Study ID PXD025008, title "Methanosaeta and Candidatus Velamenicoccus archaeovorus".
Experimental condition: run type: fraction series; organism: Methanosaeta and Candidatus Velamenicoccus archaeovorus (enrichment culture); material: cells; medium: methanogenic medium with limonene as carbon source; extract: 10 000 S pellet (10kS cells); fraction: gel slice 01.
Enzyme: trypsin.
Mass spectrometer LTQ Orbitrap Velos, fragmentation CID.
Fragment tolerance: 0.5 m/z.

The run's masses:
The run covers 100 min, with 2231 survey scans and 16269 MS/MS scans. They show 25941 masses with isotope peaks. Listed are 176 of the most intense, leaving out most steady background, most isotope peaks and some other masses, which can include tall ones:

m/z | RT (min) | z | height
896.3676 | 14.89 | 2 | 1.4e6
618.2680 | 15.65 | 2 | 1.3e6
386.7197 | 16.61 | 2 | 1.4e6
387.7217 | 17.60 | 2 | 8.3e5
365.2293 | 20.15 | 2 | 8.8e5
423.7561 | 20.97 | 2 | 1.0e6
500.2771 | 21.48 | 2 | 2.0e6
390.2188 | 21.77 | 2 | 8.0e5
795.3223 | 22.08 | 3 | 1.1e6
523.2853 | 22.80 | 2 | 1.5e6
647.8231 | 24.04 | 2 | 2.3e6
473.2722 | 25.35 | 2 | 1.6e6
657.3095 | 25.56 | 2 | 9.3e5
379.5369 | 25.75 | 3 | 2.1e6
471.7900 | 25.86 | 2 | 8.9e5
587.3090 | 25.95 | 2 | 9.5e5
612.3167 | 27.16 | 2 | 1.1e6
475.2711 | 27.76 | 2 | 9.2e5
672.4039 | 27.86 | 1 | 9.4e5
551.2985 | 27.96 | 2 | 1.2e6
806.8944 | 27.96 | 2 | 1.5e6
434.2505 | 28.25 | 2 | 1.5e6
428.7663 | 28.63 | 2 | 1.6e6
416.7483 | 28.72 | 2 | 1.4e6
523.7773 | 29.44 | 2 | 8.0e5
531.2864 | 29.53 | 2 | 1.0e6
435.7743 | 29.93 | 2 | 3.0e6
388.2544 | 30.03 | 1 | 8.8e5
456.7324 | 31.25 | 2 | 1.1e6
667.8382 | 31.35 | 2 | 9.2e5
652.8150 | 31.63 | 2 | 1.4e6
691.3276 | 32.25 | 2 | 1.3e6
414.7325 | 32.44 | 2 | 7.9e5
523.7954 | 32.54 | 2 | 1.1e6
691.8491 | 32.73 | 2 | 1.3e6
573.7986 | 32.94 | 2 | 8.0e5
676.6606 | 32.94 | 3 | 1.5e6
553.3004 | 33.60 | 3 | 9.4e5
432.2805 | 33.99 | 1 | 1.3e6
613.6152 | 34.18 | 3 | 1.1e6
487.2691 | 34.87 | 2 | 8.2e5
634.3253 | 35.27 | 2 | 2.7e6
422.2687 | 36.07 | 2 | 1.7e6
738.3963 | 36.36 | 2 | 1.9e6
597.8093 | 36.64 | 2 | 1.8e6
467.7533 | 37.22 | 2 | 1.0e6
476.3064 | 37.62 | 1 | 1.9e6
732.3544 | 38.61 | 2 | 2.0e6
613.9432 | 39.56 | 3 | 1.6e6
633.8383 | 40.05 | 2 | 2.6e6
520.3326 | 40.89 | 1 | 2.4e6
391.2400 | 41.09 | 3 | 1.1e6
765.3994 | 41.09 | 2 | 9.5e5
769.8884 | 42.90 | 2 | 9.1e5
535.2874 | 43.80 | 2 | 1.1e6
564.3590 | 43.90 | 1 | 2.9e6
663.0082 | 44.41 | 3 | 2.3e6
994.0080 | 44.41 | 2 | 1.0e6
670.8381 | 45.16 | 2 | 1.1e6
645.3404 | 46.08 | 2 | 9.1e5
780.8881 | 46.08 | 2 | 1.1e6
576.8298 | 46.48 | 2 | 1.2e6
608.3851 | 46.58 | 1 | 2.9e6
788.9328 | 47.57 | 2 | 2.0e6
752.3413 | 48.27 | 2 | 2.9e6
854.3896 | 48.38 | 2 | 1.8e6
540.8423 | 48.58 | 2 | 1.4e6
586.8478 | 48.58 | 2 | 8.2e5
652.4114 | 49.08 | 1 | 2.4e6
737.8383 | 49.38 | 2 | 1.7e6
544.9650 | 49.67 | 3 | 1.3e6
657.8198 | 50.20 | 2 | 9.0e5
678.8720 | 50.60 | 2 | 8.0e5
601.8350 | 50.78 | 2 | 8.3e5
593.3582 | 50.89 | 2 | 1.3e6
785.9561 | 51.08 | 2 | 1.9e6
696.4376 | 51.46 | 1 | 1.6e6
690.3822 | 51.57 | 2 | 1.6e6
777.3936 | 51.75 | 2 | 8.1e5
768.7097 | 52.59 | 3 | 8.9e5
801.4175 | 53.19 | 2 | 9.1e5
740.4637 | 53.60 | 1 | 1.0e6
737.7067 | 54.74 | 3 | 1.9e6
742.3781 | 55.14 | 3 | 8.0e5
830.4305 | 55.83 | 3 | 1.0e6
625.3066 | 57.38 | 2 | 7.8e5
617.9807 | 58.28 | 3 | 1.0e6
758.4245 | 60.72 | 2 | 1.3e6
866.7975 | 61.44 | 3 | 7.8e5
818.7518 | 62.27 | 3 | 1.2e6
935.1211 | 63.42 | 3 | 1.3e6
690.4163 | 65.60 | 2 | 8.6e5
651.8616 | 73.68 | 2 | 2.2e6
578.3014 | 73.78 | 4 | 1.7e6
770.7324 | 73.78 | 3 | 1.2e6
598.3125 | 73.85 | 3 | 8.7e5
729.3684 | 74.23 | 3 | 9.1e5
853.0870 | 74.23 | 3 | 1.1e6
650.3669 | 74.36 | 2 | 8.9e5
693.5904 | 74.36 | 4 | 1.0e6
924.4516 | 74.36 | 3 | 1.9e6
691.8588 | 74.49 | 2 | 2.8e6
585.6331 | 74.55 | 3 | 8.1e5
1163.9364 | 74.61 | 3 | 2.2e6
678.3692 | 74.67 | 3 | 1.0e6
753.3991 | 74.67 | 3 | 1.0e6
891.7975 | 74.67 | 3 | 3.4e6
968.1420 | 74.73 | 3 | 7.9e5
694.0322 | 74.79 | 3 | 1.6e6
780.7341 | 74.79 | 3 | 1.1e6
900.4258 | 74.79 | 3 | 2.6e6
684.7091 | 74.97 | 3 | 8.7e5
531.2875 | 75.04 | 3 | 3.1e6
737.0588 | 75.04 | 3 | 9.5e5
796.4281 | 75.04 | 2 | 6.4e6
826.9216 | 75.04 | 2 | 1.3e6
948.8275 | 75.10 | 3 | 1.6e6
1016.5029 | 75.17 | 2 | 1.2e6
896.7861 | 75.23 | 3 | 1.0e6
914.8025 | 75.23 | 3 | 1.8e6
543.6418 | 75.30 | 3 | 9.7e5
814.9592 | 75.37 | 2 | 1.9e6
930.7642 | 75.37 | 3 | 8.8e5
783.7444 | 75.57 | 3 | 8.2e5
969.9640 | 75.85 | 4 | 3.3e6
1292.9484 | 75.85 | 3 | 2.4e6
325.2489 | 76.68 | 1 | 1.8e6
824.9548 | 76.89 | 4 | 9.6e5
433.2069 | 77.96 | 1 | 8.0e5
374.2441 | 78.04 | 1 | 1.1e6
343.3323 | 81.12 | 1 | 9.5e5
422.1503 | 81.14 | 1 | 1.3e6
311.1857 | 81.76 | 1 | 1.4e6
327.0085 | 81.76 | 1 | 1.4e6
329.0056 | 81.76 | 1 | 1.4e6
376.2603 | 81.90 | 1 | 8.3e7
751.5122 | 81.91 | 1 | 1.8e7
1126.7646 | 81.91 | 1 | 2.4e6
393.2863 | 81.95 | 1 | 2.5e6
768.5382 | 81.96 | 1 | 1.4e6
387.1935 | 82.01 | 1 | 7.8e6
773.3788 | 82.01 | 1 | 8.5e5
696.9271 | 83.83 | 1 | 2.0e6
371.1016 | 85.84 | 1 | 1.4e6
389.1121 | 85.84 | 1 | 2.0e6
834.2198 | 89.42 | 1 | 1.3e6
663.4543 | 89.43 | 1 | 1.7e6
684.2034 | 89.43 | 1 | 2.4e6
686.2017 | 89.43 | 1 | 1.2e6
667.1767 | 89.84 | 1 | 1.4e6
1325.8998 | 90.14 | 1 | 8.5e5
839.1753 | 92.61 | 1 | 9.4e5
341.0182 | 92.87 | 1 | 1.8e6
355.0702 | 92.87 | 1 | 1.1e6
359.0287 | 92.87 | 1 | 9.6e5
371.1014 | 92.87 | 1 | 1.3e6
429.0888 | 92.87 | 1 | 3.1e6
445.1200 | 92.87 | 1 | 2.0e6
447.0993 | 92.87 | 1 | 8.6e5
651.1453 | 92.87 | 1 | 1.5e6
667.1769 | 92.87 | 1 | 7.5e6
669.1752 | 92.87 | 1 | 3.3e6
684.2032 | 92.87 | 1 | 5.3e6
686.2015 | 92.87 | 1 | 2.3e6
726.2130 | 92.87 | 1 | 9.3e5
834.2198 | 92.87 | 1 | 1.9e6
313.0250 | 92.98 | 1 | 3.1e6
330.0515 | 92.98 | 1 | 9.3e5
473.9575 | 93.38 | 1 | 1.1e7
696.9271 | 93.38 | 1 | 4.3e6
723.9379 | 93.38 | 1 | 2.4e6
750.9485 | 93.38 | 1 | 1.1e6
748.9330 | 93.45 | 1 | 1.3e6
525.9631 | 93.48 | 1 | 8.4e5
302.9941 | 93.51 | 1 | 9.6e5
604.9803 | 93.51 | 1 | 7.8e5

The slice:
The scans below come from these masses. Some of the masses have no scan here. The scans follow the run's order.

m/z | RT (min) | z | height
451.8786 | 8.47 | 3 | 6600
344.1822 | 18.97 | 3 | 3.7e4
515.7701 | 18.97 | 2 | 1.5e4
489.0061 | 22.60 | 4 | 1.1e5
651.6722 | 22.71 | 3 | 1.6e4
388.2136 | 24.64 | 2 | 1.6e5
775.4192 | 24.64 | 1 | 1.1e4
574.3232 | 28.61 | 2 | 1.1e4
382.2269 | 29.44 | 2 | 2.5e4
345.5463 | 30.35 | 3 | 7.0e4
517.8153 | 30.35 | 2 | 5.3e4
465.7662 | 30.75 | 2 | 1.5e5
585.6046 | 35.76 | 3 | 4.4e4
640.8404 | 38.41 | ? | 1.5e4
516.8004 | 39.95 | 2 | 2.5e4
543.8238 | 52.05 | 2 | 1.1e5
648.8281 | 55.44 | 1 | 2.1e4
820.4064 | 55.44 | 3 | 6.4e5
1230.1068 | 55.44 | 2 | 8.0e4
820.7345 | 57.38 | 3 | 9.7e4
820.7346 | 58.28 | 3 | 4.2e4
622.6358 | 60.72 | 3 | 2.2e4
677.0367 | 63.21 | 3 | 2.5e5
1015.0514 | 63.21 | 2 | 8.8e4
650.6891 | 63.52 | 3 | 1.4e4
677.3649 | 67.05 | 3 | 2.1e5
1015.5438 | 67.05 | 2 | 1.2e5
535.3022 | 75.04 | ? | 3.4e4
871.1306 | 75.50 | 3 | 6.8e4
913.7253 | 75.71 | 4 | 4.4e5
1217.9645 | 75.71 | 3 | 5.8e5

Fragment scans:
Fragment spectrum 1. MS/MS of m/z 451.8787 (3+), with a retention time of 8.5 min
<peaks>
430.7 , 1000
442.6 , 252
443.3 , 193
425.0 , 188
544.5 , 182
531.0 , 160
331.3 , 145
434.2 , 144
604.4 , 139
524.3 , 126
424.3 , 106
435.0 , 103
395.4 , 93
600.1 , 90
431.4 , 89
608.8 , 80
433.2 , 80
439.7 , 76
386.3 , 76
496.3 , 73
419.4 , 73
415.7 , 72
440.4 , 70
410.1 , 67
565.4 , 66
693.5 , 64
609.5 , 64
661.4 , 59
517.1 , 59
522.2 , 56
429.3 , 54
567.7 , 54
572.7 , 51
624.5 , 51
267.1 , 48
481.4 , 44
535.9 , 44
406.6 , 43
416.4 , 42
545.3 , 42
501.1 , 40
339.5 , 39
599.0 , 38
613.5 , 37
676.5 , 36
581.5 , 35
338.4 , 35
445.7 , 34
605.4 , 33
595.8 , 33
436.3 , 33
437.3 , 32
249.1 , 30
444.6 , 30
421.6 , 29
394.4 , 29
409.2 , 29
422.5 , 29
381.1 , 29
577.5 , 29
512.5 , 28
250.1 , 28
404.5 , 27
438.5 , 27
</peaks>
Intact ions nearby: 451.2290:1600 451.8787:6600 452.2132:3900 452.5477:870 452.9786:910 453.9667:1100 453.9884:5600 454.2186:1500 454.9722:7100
Matched peaks:
267.1,b2
331.3,b6++
395.4,b7++
524.3,b5
531.0,b10++
544.5,y10++
604.4,b11++
608.8,y11++
661.4,b6
Assignment: HESGIHQDGVM(+15.99)K
Estimated confidence: 0.99
Also possible: none in contention

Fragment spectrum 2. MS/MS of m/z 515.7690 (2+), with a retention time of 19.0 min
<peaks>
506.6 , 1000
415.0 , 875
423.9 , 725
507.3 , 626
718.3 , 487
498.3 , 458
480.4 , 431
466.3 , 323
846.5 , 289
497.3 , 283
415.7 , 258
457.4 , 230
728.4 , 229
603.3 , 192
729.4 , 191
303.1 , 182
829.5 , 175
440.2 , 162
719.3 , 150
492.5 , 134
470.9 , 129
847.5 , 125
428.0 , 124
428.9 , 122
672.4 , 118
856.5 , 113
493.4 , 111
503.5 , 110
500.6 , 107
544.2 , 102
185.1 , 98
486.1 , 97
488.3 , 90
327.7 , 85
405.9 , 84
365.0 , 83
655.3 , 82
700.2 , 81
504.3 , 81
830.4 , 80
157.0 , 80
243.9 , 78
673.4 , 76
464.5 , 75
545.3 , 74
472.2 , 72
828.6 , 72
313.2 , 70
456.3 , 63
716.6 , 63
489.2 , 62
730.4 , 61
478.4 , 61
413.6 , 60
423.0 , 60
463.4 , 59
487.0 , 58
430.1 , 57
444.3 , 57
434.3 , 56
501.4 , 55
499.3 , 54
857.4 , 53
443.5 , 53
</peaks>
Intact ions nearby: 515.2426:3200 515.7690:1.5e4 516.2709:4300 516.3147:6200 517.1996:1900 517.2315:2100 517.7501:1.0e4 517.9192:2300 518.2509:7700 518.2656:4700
Matched peaks:
185.1,b2
303.1,y3
313.2,b3
423.9,y7++
440.2,y4
457.4,b8++
480.4,y8++
506.6,p-H2O++
603.3,y5
718.3,y6
719.3,y6 13C
728.4,b6
846.5,y7
847.5,y7 13C
856.5,b7
857.4,b7 13C
Assignment: ALQDYHKGV
Estimated confidence: 0.99
Also possible: none in contention

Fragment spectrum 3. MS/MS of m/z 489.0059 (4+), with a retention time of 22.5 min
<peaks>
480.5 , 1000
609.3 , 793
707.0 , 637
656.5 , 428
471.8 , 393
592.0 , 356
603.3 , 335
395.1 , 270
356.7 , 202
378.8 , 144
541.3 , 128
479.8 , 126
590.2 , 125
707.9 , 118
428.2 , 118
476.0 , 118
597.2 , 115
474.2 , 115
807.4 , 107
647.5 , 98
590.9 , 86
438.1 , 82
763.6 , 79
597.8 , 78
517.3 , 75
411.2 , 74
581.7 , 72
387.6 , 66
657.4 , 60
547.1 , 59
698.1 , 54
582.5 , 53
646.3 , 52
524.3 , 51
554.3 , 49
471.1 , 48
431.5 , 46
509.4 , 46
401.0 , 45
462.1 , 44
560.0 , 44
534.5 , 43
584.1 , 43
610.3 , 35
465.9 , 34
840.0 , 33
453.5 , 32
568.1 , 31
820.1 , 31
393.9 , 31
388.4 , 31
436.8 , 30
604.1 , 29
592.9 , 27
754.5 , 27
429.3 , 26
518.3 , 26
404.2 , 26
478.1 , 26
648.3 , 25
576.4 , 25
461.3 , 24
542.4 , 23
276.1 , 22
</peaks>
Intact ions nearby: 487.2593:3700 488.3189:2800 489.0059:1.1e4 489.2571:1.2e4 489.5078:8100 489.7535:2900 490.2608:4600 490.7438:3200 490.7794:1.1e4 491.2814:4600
Matched peaks:
276.1,y2
356.7,y8+++
395.1,y9+++
404.2,y3
428.2,b4
429.3,b4 13C
438.1,y10+++
471.8,y11+++
479.8,b12+++
517.3,y4
518.3,y4 13C
541.3,b5
542.4,b5 13C
590.2,b10++ or y14+++
592.0,y9++
603.3,b15+++
609.3,y15+++
646.3,y5
647.5,y10-H2O++
656.5,y10++
707.0,y11++
Assignment: KGELLTEDRHQELQEK
Estimated confidence: 0.99
Also possible: none in contention

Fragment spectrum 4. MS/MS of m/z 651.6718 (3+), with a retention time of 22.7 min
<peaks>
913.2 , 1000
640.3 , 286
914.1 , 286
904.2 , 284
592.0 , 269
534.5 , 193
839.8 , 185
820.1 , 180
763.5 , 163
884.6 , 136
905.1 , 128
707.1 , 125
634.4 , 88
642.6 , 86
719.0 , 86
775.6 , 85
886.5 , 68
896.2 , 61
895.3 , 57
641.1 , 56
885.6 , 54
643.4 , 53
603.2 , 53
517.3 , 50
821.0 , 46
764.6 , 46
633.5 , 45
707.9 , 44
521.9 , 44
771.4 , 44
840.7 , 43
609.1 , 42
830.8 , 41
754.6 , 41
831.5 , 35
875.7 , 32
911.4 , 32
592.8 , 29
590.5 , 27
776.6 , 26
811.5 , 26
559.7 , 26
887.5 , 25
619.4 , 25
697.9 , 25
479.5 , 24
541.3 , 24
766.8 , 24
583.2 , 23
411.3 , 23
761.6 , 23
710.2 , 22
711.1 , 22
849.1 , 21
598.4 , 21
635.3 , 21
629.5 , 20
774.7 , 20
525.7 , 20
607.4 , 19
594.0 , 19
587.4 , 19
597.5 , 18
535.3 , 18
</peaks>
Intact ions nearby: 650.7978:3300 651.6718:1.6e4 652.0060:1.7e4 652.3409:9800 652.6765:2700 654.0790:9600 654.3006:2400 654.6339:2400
The same neutral mass as scan 3, in a different charge state and at about the same time. Recurring here: that scan's y4, y9++ and y11++.
Matched peaks:
517.3,y4
534.5,y8++
592.0,y9++
642.6,b6
707.1,y11++
719.0,b12++
763.5,y12++
775.6,b13++
820.1,y13++
839.8,b14++
884.6,y14++
886.5,b8
887.5,b8 13C
904.2,b15++ or y15-H2O++
911.4,y7
913.2,y15++
Assignment: KGELLTEDRHQELQEK
Estimated confidence: 0.99
Also possible: none in contention

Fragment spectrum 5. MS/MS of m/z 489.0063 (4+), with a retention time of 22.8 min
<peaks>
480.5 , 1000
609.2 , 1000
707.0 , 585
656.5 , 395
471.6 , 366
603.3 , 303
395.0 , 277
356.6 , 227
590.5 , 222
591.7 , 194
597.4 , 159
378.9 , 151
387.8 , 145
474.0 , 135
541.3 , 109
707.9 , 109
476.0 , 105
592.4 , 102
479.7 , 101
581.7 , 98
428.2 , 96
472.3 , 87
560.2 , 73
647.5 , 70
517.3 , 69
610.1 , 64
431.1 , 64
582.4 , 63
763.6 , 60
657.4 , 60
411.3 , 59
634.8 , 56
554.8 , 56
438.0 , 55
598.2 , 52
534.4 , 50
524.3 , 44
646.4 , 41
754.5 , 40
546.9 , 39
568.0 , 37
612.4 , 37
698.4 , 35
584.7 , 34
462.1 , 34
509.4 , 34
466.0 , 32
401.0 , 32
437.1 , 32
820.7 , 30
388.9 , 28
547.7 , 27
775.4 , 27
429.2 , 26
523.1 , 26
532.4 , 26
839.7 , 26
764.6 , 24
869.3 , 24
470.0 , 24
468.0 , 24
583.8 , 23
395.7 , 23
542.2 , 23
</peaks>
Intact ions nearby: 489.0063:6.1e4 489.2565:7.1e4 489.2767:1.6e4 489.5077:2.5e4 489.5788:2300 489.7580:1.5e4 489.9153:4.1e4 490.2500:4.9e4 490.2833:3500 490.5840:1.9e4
The same precursor as scan 3 and at about the same time. Shared peaks include scan 3's y5, y8+++, y9++, y9+++, y10++, y11++, y11+++ and y15+++.
Matched peaks:
356.6,y8+++
387.8,y6++
395.0,y9+++
428.2,b4
429.2,b4 13C
471.6,y11+++
479.7,b12+++
517.3,y4
541.3,b5
542.2,b5 13C
590.5,b10++
591.7,y9++
609.2,y15+++
646.4,y5
656.5,y10++
707.0,y11++
Assignment: KGELLTEDRHQELQEK
Estimated confidence: 0.99
Also possible: none in contention

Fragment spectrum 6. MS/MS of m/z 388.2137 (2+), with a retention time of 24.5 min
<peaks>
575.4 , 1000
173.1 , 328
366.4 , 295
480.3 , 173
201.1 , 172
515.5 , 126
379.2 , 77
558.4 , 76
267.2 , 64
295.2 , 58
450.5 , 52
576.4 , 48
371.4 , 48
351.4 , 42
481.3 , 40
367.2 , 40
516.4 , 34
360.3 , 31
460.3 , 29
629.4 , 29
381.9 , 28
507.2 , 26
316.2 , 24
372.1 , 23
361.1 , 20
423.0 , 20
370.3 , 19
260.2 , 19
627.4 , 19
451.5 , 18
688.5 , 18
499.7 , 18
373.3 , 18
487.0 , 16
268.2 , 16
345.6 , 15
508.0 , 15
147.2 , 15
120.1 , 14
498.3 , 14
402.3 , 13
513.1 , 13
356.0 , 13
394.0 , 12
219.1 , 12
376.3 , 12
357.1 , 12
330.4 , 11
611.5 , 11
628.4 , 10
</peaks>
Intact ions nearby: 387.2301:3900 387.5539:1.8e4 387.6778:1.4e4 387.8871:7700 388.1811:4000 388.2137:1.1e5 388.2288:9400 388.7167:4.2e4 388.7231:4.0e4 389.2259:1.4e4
Matched peaks:
173.1,a2
201.1,b2
316.2,b3
460.3,y4
558.4,y5-NH3
575.4,y5
576.4,y5 13C
629.4,b6
Assignment: SLDEALK
Estimated confidence: 0.95
Also possible: none in contention

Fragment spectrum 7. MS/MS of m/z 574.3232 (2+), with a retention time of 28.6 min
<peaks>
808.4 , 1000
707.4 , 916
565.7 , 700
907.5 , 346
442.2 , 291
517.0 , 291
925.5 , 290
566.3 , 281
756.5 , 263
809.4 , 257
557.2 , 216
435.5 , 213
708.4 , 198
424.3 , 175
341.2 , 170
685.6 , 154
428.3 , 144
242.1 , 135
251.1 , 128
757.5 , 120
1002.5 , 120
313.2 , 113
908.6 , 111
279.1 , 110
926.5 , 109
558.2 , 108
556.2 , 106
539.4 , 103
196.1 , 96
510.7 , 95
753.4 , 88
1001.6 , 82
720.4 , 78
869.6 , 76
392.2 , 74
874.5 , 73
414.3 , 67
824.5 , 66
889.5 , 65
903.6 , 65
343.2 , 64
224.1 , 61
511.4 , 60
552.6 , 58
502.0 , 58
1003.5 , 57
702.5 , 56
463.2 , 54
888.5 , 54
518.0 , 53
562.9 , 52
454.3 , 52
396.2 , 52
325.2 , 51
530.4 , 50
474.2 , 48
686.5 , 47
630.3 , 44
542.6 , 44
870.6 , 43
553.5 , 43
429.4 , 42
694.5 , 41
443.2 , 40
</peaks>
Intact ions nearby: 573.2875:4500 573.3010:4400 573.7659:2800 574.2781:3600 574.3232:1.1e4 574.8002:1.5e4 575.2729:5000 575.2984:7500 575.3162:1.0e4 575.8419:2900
Matched peaks:
242.1,y2-H2O
251.1,a2
279.1,b2
313.2,y3-H2O
343.2,y6++
392.2,b3
428.3,y4
429.4,y4 13C
435.5,y8++
463.2,b4
517.0,y9++
539.4,y5-H2O
557.2,y5
565.7,p-H2O++
685.6,y6
686.5,y6 13C
702.5,b6-H2O
720.4,b6
756.5,y7
757.5,y7 13C
869.6,y8
888.5,b8
1001.6,b9
Assignment: DYLAKEPAIK
Estimated confidence: 0.99
Also possible: none in contention

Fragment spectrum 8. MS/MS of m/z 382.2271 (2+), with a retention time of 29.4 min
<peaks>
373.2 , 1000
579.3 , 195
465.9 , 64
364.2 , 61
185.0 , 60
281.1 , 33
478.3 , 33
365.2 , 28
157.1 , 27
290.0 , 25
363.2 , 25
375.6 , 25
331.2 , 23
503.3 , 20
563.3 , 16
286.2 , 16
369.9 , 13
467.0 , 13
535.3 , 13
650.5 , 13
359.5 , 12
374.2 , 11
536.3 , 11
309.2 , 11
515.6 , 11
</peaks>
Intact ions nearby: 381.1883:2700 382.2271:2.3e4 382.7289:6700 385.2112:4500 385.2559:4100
Matched peaks:
185.0,b2
331.2,y3
373.2,p-H2O++
478.3,y4
579.3,y5
Assignment: LATFGVR
Estimated confidence: 0.70
Also possible: none in contention

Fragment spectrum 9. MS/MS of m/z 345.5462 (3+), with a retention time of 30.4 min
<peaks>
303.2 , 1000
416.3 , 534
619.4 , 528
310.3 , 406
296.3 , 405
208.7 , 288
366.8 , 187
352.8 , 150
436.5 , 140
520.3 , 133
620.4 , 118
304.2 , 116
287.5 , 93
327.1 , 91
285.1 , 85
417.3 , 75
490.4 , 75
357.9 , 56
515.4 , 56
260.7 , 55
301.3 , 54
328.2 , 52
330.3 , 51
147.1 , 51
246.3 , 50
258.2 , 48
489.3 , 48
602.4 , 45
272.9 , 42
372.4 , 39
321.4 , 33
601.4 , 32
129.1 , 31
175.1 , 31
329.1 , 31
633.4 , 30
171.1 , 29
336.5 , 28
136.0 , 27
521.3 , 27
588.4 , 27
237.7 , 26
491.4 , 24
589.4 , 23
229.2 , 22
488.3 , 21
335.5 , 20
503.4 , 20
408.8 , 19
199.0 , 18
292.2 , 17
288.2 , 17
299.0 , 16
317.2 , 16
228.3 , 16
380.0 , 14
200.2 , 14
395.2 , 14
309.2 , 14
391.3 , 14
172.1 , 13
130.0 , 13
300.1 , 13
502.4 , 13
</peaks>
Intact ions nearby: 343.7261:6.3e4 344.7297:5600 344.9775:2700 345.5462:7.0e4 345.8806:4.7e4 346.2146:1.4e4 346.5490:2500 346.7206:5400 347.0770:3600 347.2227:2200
Matched peaks:
147.1,y1
208.7,y4++
229.2,y2-NH3
246.3,y2
260.7,b4++
303.2,y3
310.3,b5++
366.8,b6++
372.4,y7++
416.3,y4
417.3,y4 13C
436.5,y8++
515.4,y5
520.3,b4
521.3,b4 13C
601.4,b5-H2O
619.4,b5
620.4,b5 13C
Assignment: YKVEVIGVK
Estimated confidence: 0.99
Also possible: none in contention

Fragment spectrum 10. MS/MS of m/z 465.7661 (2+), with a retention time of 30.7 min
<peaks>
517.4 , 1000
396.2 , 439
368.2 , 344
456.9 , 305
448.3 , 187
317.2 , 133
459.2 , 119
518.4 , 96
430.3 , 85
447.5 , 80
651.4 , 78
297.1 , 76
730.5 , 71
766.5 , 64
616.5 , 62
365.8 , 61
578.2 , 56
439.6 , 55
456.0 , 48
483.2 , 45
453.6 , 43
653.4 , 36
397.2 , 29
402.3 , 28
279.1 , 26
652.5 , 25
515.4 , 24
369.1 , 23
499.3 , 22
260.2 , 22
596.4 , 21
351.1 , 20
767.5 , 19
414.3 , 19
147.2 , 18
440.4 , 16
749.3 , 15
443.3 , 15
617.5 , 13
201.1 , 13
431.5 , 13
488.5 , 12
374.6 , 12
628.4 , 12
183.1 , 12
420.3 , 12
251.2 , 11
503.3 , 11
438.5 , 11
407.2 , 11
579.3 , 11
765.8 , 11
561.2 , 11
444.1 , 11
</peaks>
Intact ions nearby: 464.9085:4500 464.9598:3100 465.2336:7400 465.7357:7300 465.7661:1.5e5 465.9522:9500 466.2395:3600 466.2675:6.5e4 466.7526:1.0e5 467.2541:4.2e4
Matched peaks:
260.2,y2
297.1,b3-H2O
317.2,y3
365.8,y7++
396.2,b4-H2O
430.3,y4
431.5,y4 13C
456.9,p-H2O++
483.2,b5-H2O
499.3,y5-H2O
517.4,y5
518.4,y5 13C
596.4,b6-H2O
616.5,y6
617.5,y6 13C
653.4,b7-H2O
730.5,y7
766.5,b8-H2O
Assignment: EANVSLGLK
Estimated confidence: 0.99
Also possible: none in contention

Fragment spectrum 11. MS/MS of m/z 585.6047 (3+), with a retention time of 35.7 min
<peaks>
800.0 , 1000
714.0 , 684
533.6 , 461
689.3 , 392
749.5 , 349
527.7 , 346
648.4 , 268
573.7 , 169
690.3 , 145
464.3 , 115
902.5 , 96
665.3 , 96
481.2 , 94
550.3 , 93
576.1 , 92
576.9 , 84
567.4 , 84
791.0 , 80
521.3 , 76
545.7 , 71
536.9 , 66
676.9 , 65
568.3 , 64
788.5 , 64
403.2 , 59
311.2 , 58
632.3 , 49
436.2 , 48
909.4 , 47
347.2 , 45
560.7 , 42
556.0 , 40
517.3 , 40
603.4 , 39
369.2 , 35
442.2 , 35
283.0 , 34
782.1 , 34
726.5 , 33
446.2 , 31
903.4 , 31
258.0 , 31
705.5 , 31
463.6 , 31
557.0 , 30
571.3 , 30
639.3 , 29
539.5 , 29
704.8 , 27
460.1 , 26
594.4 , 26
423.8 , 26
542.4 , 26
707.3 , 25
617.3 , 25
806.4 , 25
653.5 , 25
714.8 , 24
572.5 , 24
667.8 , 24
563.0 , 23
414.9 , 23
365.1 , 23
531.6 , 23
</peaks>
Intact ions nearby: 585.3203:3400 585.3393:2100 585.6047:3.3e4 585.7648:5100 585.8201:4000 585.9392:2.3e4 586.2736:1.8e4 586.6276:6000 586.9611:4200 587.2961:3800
Matched peaks:
258.0,b3
403.2,y3
442.2,b5-H2O
460.1,b5
481.2,b9++
533.6,y8++ or y13+++
550.3,y4
648.4,y10++ or y5-NH3
665.3,y5
714.0,y11++
749.5,y12++
791.0,b14++ or y13-H2O++
800.0,y13++
909.4,y7
Assignment: GVTAMETRDEDFVER
Estimated confidence: 0.99
Also possible: none in contention

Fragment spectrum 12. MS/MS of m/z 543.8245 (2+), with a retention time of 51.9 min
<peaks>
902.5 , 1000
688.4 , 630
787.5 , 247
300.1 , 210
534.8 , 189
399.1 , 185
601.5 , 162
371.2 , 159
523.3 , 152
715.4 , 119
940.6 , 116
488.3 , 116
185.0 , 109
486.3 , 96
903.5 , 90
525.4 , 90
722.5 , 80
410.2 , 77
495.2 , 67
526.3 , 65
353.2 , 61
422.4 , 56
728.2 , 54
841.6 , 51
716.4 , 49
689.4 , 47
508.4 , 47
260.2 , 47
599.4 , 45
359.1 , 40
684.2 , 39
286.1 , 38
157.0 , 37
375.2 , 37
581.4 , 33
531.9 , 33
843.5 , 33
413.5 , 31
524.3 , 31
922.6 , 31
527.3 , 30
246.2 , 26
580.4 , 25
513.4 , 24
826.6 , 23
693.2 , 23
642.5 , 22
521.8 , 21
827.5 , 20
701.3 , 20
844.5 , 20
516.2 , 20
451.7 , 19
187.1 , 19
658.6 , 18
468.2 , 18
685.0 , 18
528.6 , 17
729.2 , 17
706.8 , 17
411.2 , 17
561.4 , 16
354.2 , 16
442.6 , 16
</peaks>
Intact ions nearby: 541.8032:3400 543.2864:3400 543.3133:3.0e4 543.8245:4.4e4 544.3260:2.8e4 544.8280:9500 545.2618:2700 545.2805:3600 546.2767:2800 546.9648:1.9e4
Matched peaks:
157.0,a2
185.0,b2
246.2,y2
300.1,b3
359.1,y3
371.2,a4
399.1,b4
486.3,b5
488.3,y4
508.4,y9++
534.8,p-H2O++
581.4,b6-H2O
599.4,b6
601.5,y5
688.4,y6
689.4,y6 13C
787.5,y7
841.6,b8
902.5,y8
903.5,y8 13C
922.6,b9-H2O
940.6,b9
Assignment: ALDVSLEIVK
Estimated confidence: 0.99
Also possible: none in contention

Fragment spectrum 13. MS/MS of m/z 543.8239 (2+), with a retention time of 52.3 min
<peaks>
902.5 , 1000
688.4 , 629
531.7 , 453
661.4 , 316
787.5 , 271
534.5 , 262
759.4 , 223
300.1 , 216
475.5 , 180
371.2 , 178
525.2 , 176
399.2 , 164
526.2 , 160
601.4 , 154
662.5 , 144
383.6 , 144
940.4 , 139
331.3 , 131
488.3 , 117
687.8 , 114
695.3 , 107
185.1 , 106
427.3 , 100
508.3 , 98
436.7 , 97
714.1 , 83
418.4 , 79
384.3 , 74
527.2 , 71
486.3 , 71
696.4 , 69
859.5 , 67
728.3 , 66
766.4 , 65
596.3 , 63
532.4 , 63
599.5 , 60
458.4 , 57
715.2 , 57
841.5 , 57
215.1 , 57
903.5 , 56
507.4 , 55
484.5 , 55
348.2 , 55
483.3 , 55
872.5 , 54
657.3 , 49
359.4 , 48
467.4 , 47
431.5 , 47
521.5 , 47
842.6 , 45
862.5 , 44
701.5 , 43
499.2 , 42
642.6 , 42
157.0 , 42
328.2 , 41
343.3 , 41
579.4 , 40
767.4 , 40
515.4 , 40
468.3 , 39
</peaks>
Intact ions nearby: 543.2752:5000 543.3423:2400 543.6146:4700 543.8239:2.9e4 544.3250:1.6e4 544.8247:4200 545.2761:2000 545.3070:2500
Same precursor as scan 12 and at about the same time. Shared peaks include scan 12's b9, y3, y4, y5, y6, y7, y8 and y9++.
Matched peaks:
185.1,b2
300.1,b3
359.4,y3
371.2,a4
399.2,b4
486.3,b5
488.3,y4
508.3,y9++
599.5,b6
601.4,y5
688.4,y6
728.3,b7
787.5,y7
841.5,b8
902.5,y8
903.5,y8 13C
940.4,b9
Assignment: ALDVSLEIVK
Estimated confidence: 0.99
Also possible: none in contention

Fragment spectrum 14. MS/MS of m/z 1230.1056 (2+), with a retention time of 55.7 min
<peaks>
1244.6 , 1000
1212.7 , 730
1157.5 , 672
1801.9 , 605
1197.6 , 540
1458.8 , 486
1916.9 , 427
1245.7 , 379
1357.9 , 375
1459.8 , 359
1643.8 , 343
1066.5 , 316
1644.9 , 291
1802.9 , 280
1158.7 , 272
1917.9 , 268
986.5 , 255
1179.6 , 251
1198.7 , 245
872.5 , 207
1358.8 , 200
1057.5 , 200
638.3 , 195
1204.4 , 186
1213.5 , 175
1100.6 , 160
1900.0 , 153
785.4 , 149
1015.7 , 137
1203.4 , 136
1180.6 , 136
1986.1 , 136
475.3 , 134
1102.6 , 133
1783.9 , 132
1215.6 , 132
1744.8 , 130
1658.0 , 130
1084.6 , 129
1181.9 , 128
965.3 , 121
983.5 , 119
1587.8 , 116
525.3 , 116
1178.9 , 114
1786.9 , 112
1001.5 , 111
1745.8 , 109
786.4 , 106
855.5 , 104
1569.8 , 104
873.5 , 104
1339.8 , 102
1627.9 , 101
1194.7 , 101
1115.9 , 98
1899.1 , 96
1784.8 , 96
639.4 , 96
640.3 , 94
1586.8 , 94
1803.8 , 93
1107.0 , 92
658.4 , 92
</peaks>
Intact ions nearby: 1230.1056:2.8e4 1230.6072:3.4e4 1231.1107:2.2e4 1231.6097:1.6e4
Matched peaks:
475.3,y4
525.3,b6-H2O
638.3,y5
639.4,y5 13C
658.4,b7
785.4,y6
855.5,b10-H2O or y7-NH3
872.5,y7
873.5,b10
983.5,b11-H2O
986.5,y8
1001.5,b11
1015.7,y19++
1084.6,b12-H2O
1100.6,y9
1102.6,b12
1157.5,y10
1158.7,y10 13C
1194.7,y23++
1197.6,b13-H2O
1198.7,b13-H2O 13C
1215.6,b13
1244.6,y11
1245.7,y11 13C
1339.8,y12-H2O
1357.9,y12
1358.8,y12 13C
1458.8,y13
1459.8,y13 13C
1569.8,b17-H2O or y14-NH3
1586.8,y14
1587.8,b17
1643.8,y15
1644.9,y15 13C
1744.8,y16
1745.8,y16 13C
1783.9,y17-H2O
1801.9,y17
1802.9,y17 13C
1900.0,y18-NH3
1916.9,y18
1917.9,y18 13C
Assignment: AGTVTLDGTGQTISGNNSFYNLTK
Estimated confidence: 0.99
Also possible: none in contention

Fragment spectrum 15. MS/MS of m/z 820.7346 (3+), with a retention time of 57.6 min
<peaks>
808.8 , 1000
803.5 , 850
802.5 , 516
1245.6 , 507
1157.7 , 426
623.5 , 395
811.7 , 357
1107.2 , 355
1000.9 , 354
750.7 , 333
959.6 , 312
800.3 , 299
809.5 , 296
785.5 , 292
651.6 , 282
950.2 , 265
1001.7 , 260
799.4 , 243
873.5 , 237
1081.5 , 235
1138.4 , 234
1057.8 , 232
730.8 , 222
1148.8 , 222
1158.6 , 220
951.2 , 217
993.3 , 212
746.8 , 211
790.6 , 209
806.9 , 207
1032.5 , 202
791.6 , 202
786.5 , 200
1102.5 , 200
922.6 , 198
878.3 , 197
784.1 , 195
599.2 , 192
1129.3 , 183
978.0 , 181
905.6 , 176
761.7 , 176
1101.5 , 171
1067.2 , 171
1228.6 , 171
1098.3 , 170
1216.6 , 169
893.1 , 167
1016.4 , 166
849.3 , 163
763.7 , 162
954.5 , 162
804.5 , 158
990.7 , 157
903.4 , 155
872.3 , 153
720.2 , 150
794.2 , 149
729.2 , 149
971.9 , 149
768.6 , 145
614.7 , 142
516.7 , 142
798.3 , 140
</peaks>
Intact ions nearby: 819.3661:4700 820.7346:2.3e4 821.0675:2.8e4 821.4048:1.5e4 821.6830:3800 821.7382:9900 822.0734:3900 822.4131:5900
Matched peaks:
623.5,y11++
785.5,y6
873.5,b10 or y16++
959.6,y18++
1016.4,y19++
1101.5,y9
1102.5,b12
1107.2,b22++
1157.7,b23++
1228.6,y11-NH3
1245.6,y11
Assignment: AGTVTLDGTGQTISGN(+0.98)NSFYNLTK
Estimated confidence: 0.45
Also possible: AGTVTLDGTGQTISGNN(+0.98)SFYNLTK (confidence 0.35); AGTVTLDGTGQTISGNNSFYN(+0.98)LTK (confidence 0.10)
Positional isomers that this scan does not fully resolve.

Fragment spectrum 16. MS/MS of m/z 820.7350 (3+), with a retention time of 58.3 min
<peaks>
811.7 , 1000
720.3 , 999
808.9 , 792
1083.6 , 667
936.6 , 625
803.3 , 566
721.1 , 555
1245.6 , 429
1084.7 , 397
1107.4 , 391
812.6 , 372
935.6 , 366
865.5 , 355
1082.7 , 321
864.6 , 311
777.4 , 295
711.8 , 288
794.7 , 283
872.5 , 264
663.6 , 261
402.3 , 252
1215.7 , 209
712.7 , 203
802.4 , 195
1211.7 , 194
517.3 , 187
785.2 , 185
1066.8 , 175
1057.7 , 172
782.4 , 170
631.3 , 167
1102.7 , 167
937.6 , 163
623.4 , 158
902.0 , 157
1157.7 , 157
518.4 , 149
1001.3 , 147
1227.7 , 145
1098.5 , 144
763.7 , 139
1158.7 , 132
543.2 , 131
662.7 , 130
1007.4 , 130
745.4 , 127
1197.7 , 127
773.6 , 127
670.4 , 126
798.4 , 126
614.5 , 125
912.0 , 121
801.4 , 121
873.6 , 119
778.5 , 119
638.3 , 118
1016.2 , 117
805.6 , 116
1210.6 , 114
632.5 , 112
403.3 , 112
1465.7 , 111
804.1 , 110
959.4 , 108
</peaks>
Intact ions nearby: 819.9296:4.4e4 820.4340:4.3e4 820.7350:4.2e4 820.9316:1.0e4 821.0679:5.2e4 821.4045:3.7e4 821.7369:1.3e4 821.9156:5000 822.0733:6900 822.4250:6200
Matched peaks:
402.3,a5
623.4,y11++
638.3,y5
794.7,y14++
798.4,b9-H2O
872.5,y7
902.0,y17++
912.0,b19++
959.4,y18++
1016.2,y19++
1066.8,y20++
1102.7,b12
1107.4,b22++
1157.7,b23++ or y22-H2O++
1197.7,b13-H2O
1215.7,b13
1227.7,y11-H2O
1245.6,y11
Assignment: AGTVTLDGTGQTISGN(+0.98)NSFYNLTK
Estimated confidence: 0.50
Also possible: AGTVTLDGTGQTISGNN(+0.98)SFYNLTK (confidence 0.45)
Positional isomers that this scan does not fully resolve.

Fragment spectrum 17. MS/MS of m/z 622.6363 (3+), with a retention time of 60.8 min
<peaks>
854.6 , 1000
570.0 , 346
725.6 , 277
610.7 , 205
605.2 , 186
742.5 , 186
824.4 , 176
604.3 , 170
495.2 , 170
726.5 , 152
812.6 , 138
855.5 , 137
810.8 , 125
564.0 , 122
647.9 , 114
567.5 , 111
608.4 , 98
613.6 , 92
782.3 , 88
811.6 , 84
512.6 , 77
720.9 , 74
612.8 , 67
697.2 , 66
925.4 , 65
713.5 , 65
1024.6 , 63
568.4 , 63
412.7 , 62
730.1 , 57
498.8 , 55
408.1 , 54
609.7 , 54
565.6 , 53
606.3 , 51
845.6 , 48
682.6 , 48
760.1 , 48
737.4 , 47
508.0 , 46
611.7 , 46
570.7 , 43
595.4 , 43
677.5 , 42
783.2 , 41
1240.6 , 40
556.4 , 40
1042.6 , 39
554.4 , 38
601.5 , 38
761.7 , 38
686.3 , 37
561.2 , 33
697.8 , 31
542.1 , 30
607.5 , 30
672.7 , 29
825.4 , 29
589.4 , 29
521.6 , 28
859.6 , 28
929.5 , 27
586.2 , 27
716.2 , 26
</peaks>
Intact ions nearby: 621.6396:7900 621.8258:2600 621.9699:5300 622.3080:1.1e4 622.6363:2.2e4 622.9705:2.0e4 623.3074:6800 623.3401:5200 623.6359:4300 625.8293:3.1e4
Matched peaks:
408.1,y3
495.2,y4
554.4,b5-H2O
604.3,y10++
608.4,y5
647.9,y11++
730.1,b13++
737.4,y6
812.6,y14++
824.4,y7
825.4,y7 13C
1042.6,b9
Assignment: ELTEVSHFVSEISNM(+15.99)K
Estimated confidence: 0.99
Also possible: none in contention

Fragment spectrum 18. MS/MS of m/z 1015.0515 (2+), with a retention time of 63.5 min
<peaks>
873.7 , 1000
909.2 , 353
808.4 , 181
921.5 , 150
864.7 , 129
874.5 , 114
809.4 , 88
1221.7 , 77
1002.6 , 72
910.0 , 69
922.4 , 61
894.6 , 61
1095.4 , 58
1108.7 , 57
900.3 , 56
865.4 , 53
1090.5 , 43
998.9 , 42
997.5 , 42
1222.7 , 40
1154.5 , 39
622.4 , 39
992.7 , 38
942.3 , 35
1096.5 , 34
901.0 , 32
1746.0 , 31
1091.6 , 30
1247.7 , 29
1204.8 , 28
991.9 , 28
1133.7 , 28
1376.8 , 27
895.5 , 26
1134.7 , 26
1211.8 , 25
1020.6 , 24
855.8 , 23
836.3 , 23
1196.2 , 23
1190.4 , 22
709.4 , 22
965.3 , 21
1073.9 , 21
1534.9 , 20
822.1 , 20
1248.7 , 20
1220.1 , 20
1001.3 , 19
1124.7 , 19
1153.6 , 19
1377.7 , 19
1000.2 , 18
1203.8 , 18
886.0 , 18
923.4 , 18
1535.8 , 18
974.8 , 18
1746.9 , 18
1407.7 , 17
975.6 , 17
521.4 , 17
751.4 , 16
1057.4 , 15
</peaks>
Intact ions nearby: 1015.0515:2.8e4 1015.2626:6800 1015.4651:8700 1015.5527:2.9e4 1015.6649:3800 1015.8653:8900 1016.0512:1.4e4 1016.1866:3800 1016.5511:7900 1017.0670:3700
Matched peaks:
521.4,y4
622.4,y5
751.4,y6
808.4,y7
809.4,y7 13C
864.7,y16-H2O++
873.7,y16++
909.2,y17++
921.5,y8
922.4,y8 13C
1002.6,y9-H2O
1020.6,y9
1090.5,b11-H2O
1108.7,b11
1133.7,y10
1204.8,b12-NH3
1221.7,b12
1222.7,b12 13C
1247.7,y11
1248.7,y11 13C
1376.8,y12
1377.7,y12 13C
1407.7,b14
1534.9,y14
1535.8,y14 13C
1746.0,y16
1746.9,y16 13C
Assignment: VLAPNGTENLVIGETFNIK
Estimated confidence: 0.99
Also possible: none in contention

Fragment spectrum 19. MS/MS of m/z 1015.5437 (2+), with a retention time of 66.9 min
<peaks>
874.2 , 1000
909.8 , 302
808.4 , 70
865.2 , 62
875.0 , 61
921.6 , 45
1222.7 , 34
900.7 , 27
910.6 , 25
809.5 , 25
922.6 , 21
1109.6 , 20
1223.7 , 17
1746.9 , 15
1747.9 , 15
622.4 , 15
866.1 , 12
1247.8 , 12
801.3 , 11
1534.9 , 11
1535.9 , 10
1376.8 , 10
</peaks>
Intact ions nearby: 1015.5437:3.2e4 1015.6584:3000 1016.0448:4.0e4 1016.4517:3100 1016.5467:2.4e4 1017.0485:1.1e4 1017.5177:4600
Compared with scan 18, this peptide measures about 0.98 Da heavier. The peaks in common include scan 18's y5, y7, y8, y11 and y14.
Matched peaks:
622.4,y5
808.4,y7
809.5,y7 13C
865.2,y16-H2O++
874.2,y16++
900.7,y17-H2O++
909.8,y17++
921.6,y8
922.6,y8 13C
1109.6,b11
1222.7,b12
1223.7,b12 13C
1247.8,y11
1534.9,y14
1535.9,y14 13C
1746.9,y16
1747.9,y16 13C
Assignment: VLAPN(+0.98)GTENLVIGETFNIK
Estimated confidence: 0.85
Also possible: none in contention

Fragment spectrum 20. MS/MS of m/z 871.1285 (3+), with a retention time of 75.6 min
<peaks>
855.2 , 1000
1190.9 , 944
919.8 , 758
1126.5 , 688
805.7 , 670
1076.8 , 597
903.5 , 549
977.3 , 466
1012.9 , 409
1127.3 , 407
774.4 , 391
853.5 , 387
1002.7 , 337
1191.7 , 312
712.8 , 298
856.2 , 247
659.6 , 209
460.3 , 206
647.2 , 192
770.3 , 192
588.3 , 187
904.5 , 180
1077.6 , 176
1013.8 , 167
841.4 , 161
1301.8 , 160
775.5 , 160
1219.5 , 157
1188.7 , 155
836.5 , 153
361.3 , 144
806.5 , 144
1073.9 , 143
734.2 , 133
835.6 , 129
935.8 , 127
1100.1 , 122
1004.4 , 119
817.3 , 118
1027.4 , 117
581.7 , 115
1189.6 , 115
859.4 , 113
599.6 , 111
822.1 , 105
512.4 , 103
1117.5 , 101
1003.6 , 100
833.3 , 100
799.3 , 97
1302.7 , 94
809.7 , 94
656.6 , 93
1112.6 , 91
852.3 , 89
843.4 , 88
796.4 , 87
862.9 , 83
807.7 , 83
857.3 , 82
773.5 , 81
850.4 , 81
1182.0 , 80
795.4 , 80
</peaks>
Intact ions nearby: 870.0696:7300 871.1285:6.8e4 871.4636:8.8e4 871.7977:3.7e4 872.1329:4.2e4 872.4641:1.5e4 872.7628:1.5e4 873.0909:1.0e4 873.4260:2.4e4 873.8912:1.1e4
Matched peaks:
361.3,y3
460.3,y4
512.4,b4
588.3,y5
599.6,b11++
659.6,y6
712.8,b13++
770.3,b14++
774.4,y7
775.5,y7 13C
805.7,b15++
855.2,b16++
903.5,y8
904.5,y8 13C
919.8,b17++
977.3,b18++
1012.9,b19++
1076.8,b20++
1126.5,b21++
1188.7,y11
1189.6,y11 13C
1190.9,b22++
1219.5,b23++
1301.8,y12
1302.7,y12 13C
Assignment: LRLEPGPVFSTILDAVEDAQVEGR
Estimated confidence: 0.99
Also possible: none in contention

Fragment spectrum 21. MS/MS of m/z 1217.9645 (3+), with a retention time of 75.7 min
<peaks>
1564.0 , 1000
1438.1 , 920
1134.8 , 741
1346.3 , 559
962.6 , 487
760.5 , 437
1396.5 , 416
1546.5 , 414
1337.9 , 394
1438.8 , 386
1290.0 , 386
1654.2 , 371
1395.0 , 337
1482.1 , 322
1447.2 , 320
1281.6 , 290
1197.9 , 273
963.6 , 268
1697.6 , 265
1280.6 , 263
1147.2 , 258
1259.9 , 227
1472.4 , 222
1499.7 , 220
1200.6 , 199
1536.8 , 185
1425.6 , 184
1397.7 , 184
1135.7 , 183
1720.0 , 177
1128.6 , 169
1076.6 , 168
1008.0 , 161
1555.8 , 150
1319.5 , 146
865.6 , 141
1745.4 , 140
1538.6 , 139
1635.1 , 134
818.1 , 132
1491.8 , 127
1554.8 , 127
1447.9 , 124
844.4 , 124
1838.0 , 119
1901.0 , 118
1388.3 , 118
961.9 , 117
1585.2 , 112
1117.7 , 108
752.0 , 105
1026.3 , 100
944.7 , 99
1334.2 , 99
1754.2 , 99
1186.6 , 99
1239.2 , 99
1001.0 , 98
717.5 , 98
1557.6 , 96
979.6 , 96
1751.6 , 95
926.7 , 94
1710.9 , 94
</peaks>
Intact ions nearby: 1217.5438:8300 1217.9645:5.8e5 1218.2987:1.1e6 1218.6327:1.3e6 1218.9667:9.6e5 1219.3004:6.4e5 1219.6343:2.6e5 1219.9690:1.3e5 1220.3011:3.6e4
Matched peaks:
760.5,y7
865.6,b8
944.7,y9-H2O
962.6,y9
963.6,y9 13C
1117.7,b11-NH3
1134.8,b11
1135.7,b11 13C
1259.9,y22++
1281.6,b12
1290.0,y12
1337.9,y24++
1396.5,b25++
1438.1,b26-H2O++
1499.7,y27++
1901.0,b17
Assignment: TNPTIQPILGVFYDNNLVDFTDVITTPTNTSIK
Estimated confidence: 0.90
Also possible: none in contention

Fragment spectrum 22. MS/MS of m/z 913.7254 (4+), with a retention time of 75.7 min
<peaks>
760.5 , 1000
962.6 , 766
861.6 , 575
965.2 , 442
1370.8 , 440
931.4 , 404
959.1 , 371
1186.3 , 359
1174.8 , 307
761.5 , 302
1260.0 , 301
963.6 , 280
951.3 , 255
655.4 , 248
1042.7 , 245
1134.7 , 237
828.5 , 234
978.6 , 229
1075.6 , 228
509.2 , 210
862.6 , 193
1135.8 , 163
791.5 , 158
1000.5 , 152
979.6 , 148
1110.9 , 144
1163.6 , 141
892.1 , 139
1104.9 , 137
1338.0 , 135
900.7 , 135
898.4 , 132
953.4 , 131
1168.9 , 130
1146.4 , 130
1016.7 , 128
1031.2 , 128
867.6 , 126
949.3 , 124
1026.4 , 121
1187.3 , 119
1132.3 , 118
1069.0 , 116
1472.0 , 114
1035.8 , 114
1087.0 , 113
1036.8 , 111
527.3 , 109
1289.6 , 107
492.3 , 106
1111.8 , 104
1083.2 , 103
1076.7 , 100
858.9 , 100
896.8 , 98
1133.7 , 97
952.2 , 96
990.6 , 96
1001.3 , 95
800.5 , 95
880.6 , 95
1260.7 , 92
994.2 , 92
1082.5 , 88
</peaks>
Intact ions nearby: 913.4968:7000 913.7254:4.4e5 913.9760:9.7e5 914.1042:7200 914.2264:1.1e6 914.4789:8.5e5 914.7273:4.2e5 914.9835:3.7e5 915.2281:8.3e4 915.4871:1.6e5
Same neutral mass as scan 21, at another charge and at about the same time. Recurring here: scan 21's b11, y7, y9, y22++ and y24++.
Matched peaks:
527.3,b5
655.4,b6
760.5,y7
761.5,y7 13C
861.6,y8
862.6,y8 13C
951.3,b17++
962.6,y9
963.6,y9 13C
978.6,b9
979.6,b9 13C
1075.6,y10
1076.7,y10 13C
1104.9,y20++
1134.7,b11
1135.8,b11 13C
1174.8,y11
1186.3,y21++
1260.0,y22++
1289.6,y12 or b23++
1338.0,y24++
Assignment: TNPTIQPILGVFYDNNLVDFTDVITTPTNTSIK
Estimated confidence: 0.90
Also possible: none in contention

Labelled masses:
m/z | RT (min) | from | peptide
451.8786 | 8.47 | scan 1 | HESGIHQDGVM(+15.99)K
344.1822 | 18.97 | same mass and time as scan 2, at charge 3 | ALQDYHKGV
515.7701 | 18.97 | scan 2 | ALQDYHKGV
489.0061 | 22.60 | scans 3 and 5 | KGELLTEDRHQELQEK
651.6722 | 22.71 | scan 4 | KGELLTEDRHQELQEK
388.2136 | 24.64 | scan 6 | SLDEALK
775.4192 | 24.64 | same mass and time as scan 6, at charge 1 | SLDEALK
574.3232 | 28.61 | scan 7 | DYLAKEPAIK
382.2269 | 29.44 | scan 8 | LATFGVR (uncertain)
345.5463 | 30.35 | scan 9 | YKVEVIGVK
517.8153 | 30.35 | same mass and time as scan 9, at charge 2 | YKVEVIGVK
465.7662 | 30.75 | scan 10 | EANVSLGLK
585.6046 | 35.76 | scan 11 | GVTAMETRDEDFVER
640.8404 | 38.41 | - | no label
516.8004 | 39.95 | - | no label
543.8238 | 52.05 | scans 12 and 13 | ALDVSLEIVK
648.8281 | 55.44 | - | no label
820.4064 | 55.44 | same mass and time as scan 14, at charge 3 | AGTVTLDGTGQTISGNNSFYNLTK
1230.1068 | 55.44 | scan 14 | AGTVTLDGTGQTISGNNSFYNLTK
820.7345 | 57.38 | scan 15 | AGTVTLDGTGQTISGN(+0.98)NSFYNLTK (site uncertain)
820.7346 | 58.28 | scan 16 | AGTVTLDGTGQTISGN(+0.98)NSFYNLTK (site uncertain)
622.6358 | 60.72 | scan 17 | ELTEVSHFVSEISNM(+15.99)K
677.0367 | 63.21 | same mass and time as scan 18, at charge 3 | VLAPNGTENLVIGETFNIK
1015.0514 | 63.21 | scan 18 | VLAPNGTENLVIGETFNIK
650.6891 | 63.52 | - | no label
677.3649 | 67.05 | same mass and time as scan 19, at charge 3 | VLAPN(+0.98)GTENLVIGETFNIK
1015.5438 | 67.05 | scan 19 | VLAPN(+0.98)GTENLVIGETFNIK
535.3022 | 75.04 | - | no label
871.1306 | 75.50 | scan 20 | LRLEPGPVFSTILDAVEDAQVEGR
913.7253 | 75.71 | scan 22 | TNPTIQPILGVFYDNNLVDFTDVITTPTNTSIK
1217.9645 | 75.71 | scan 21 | TNPTIQPILGVFYDNNLVDFTDVITTPTNTSIK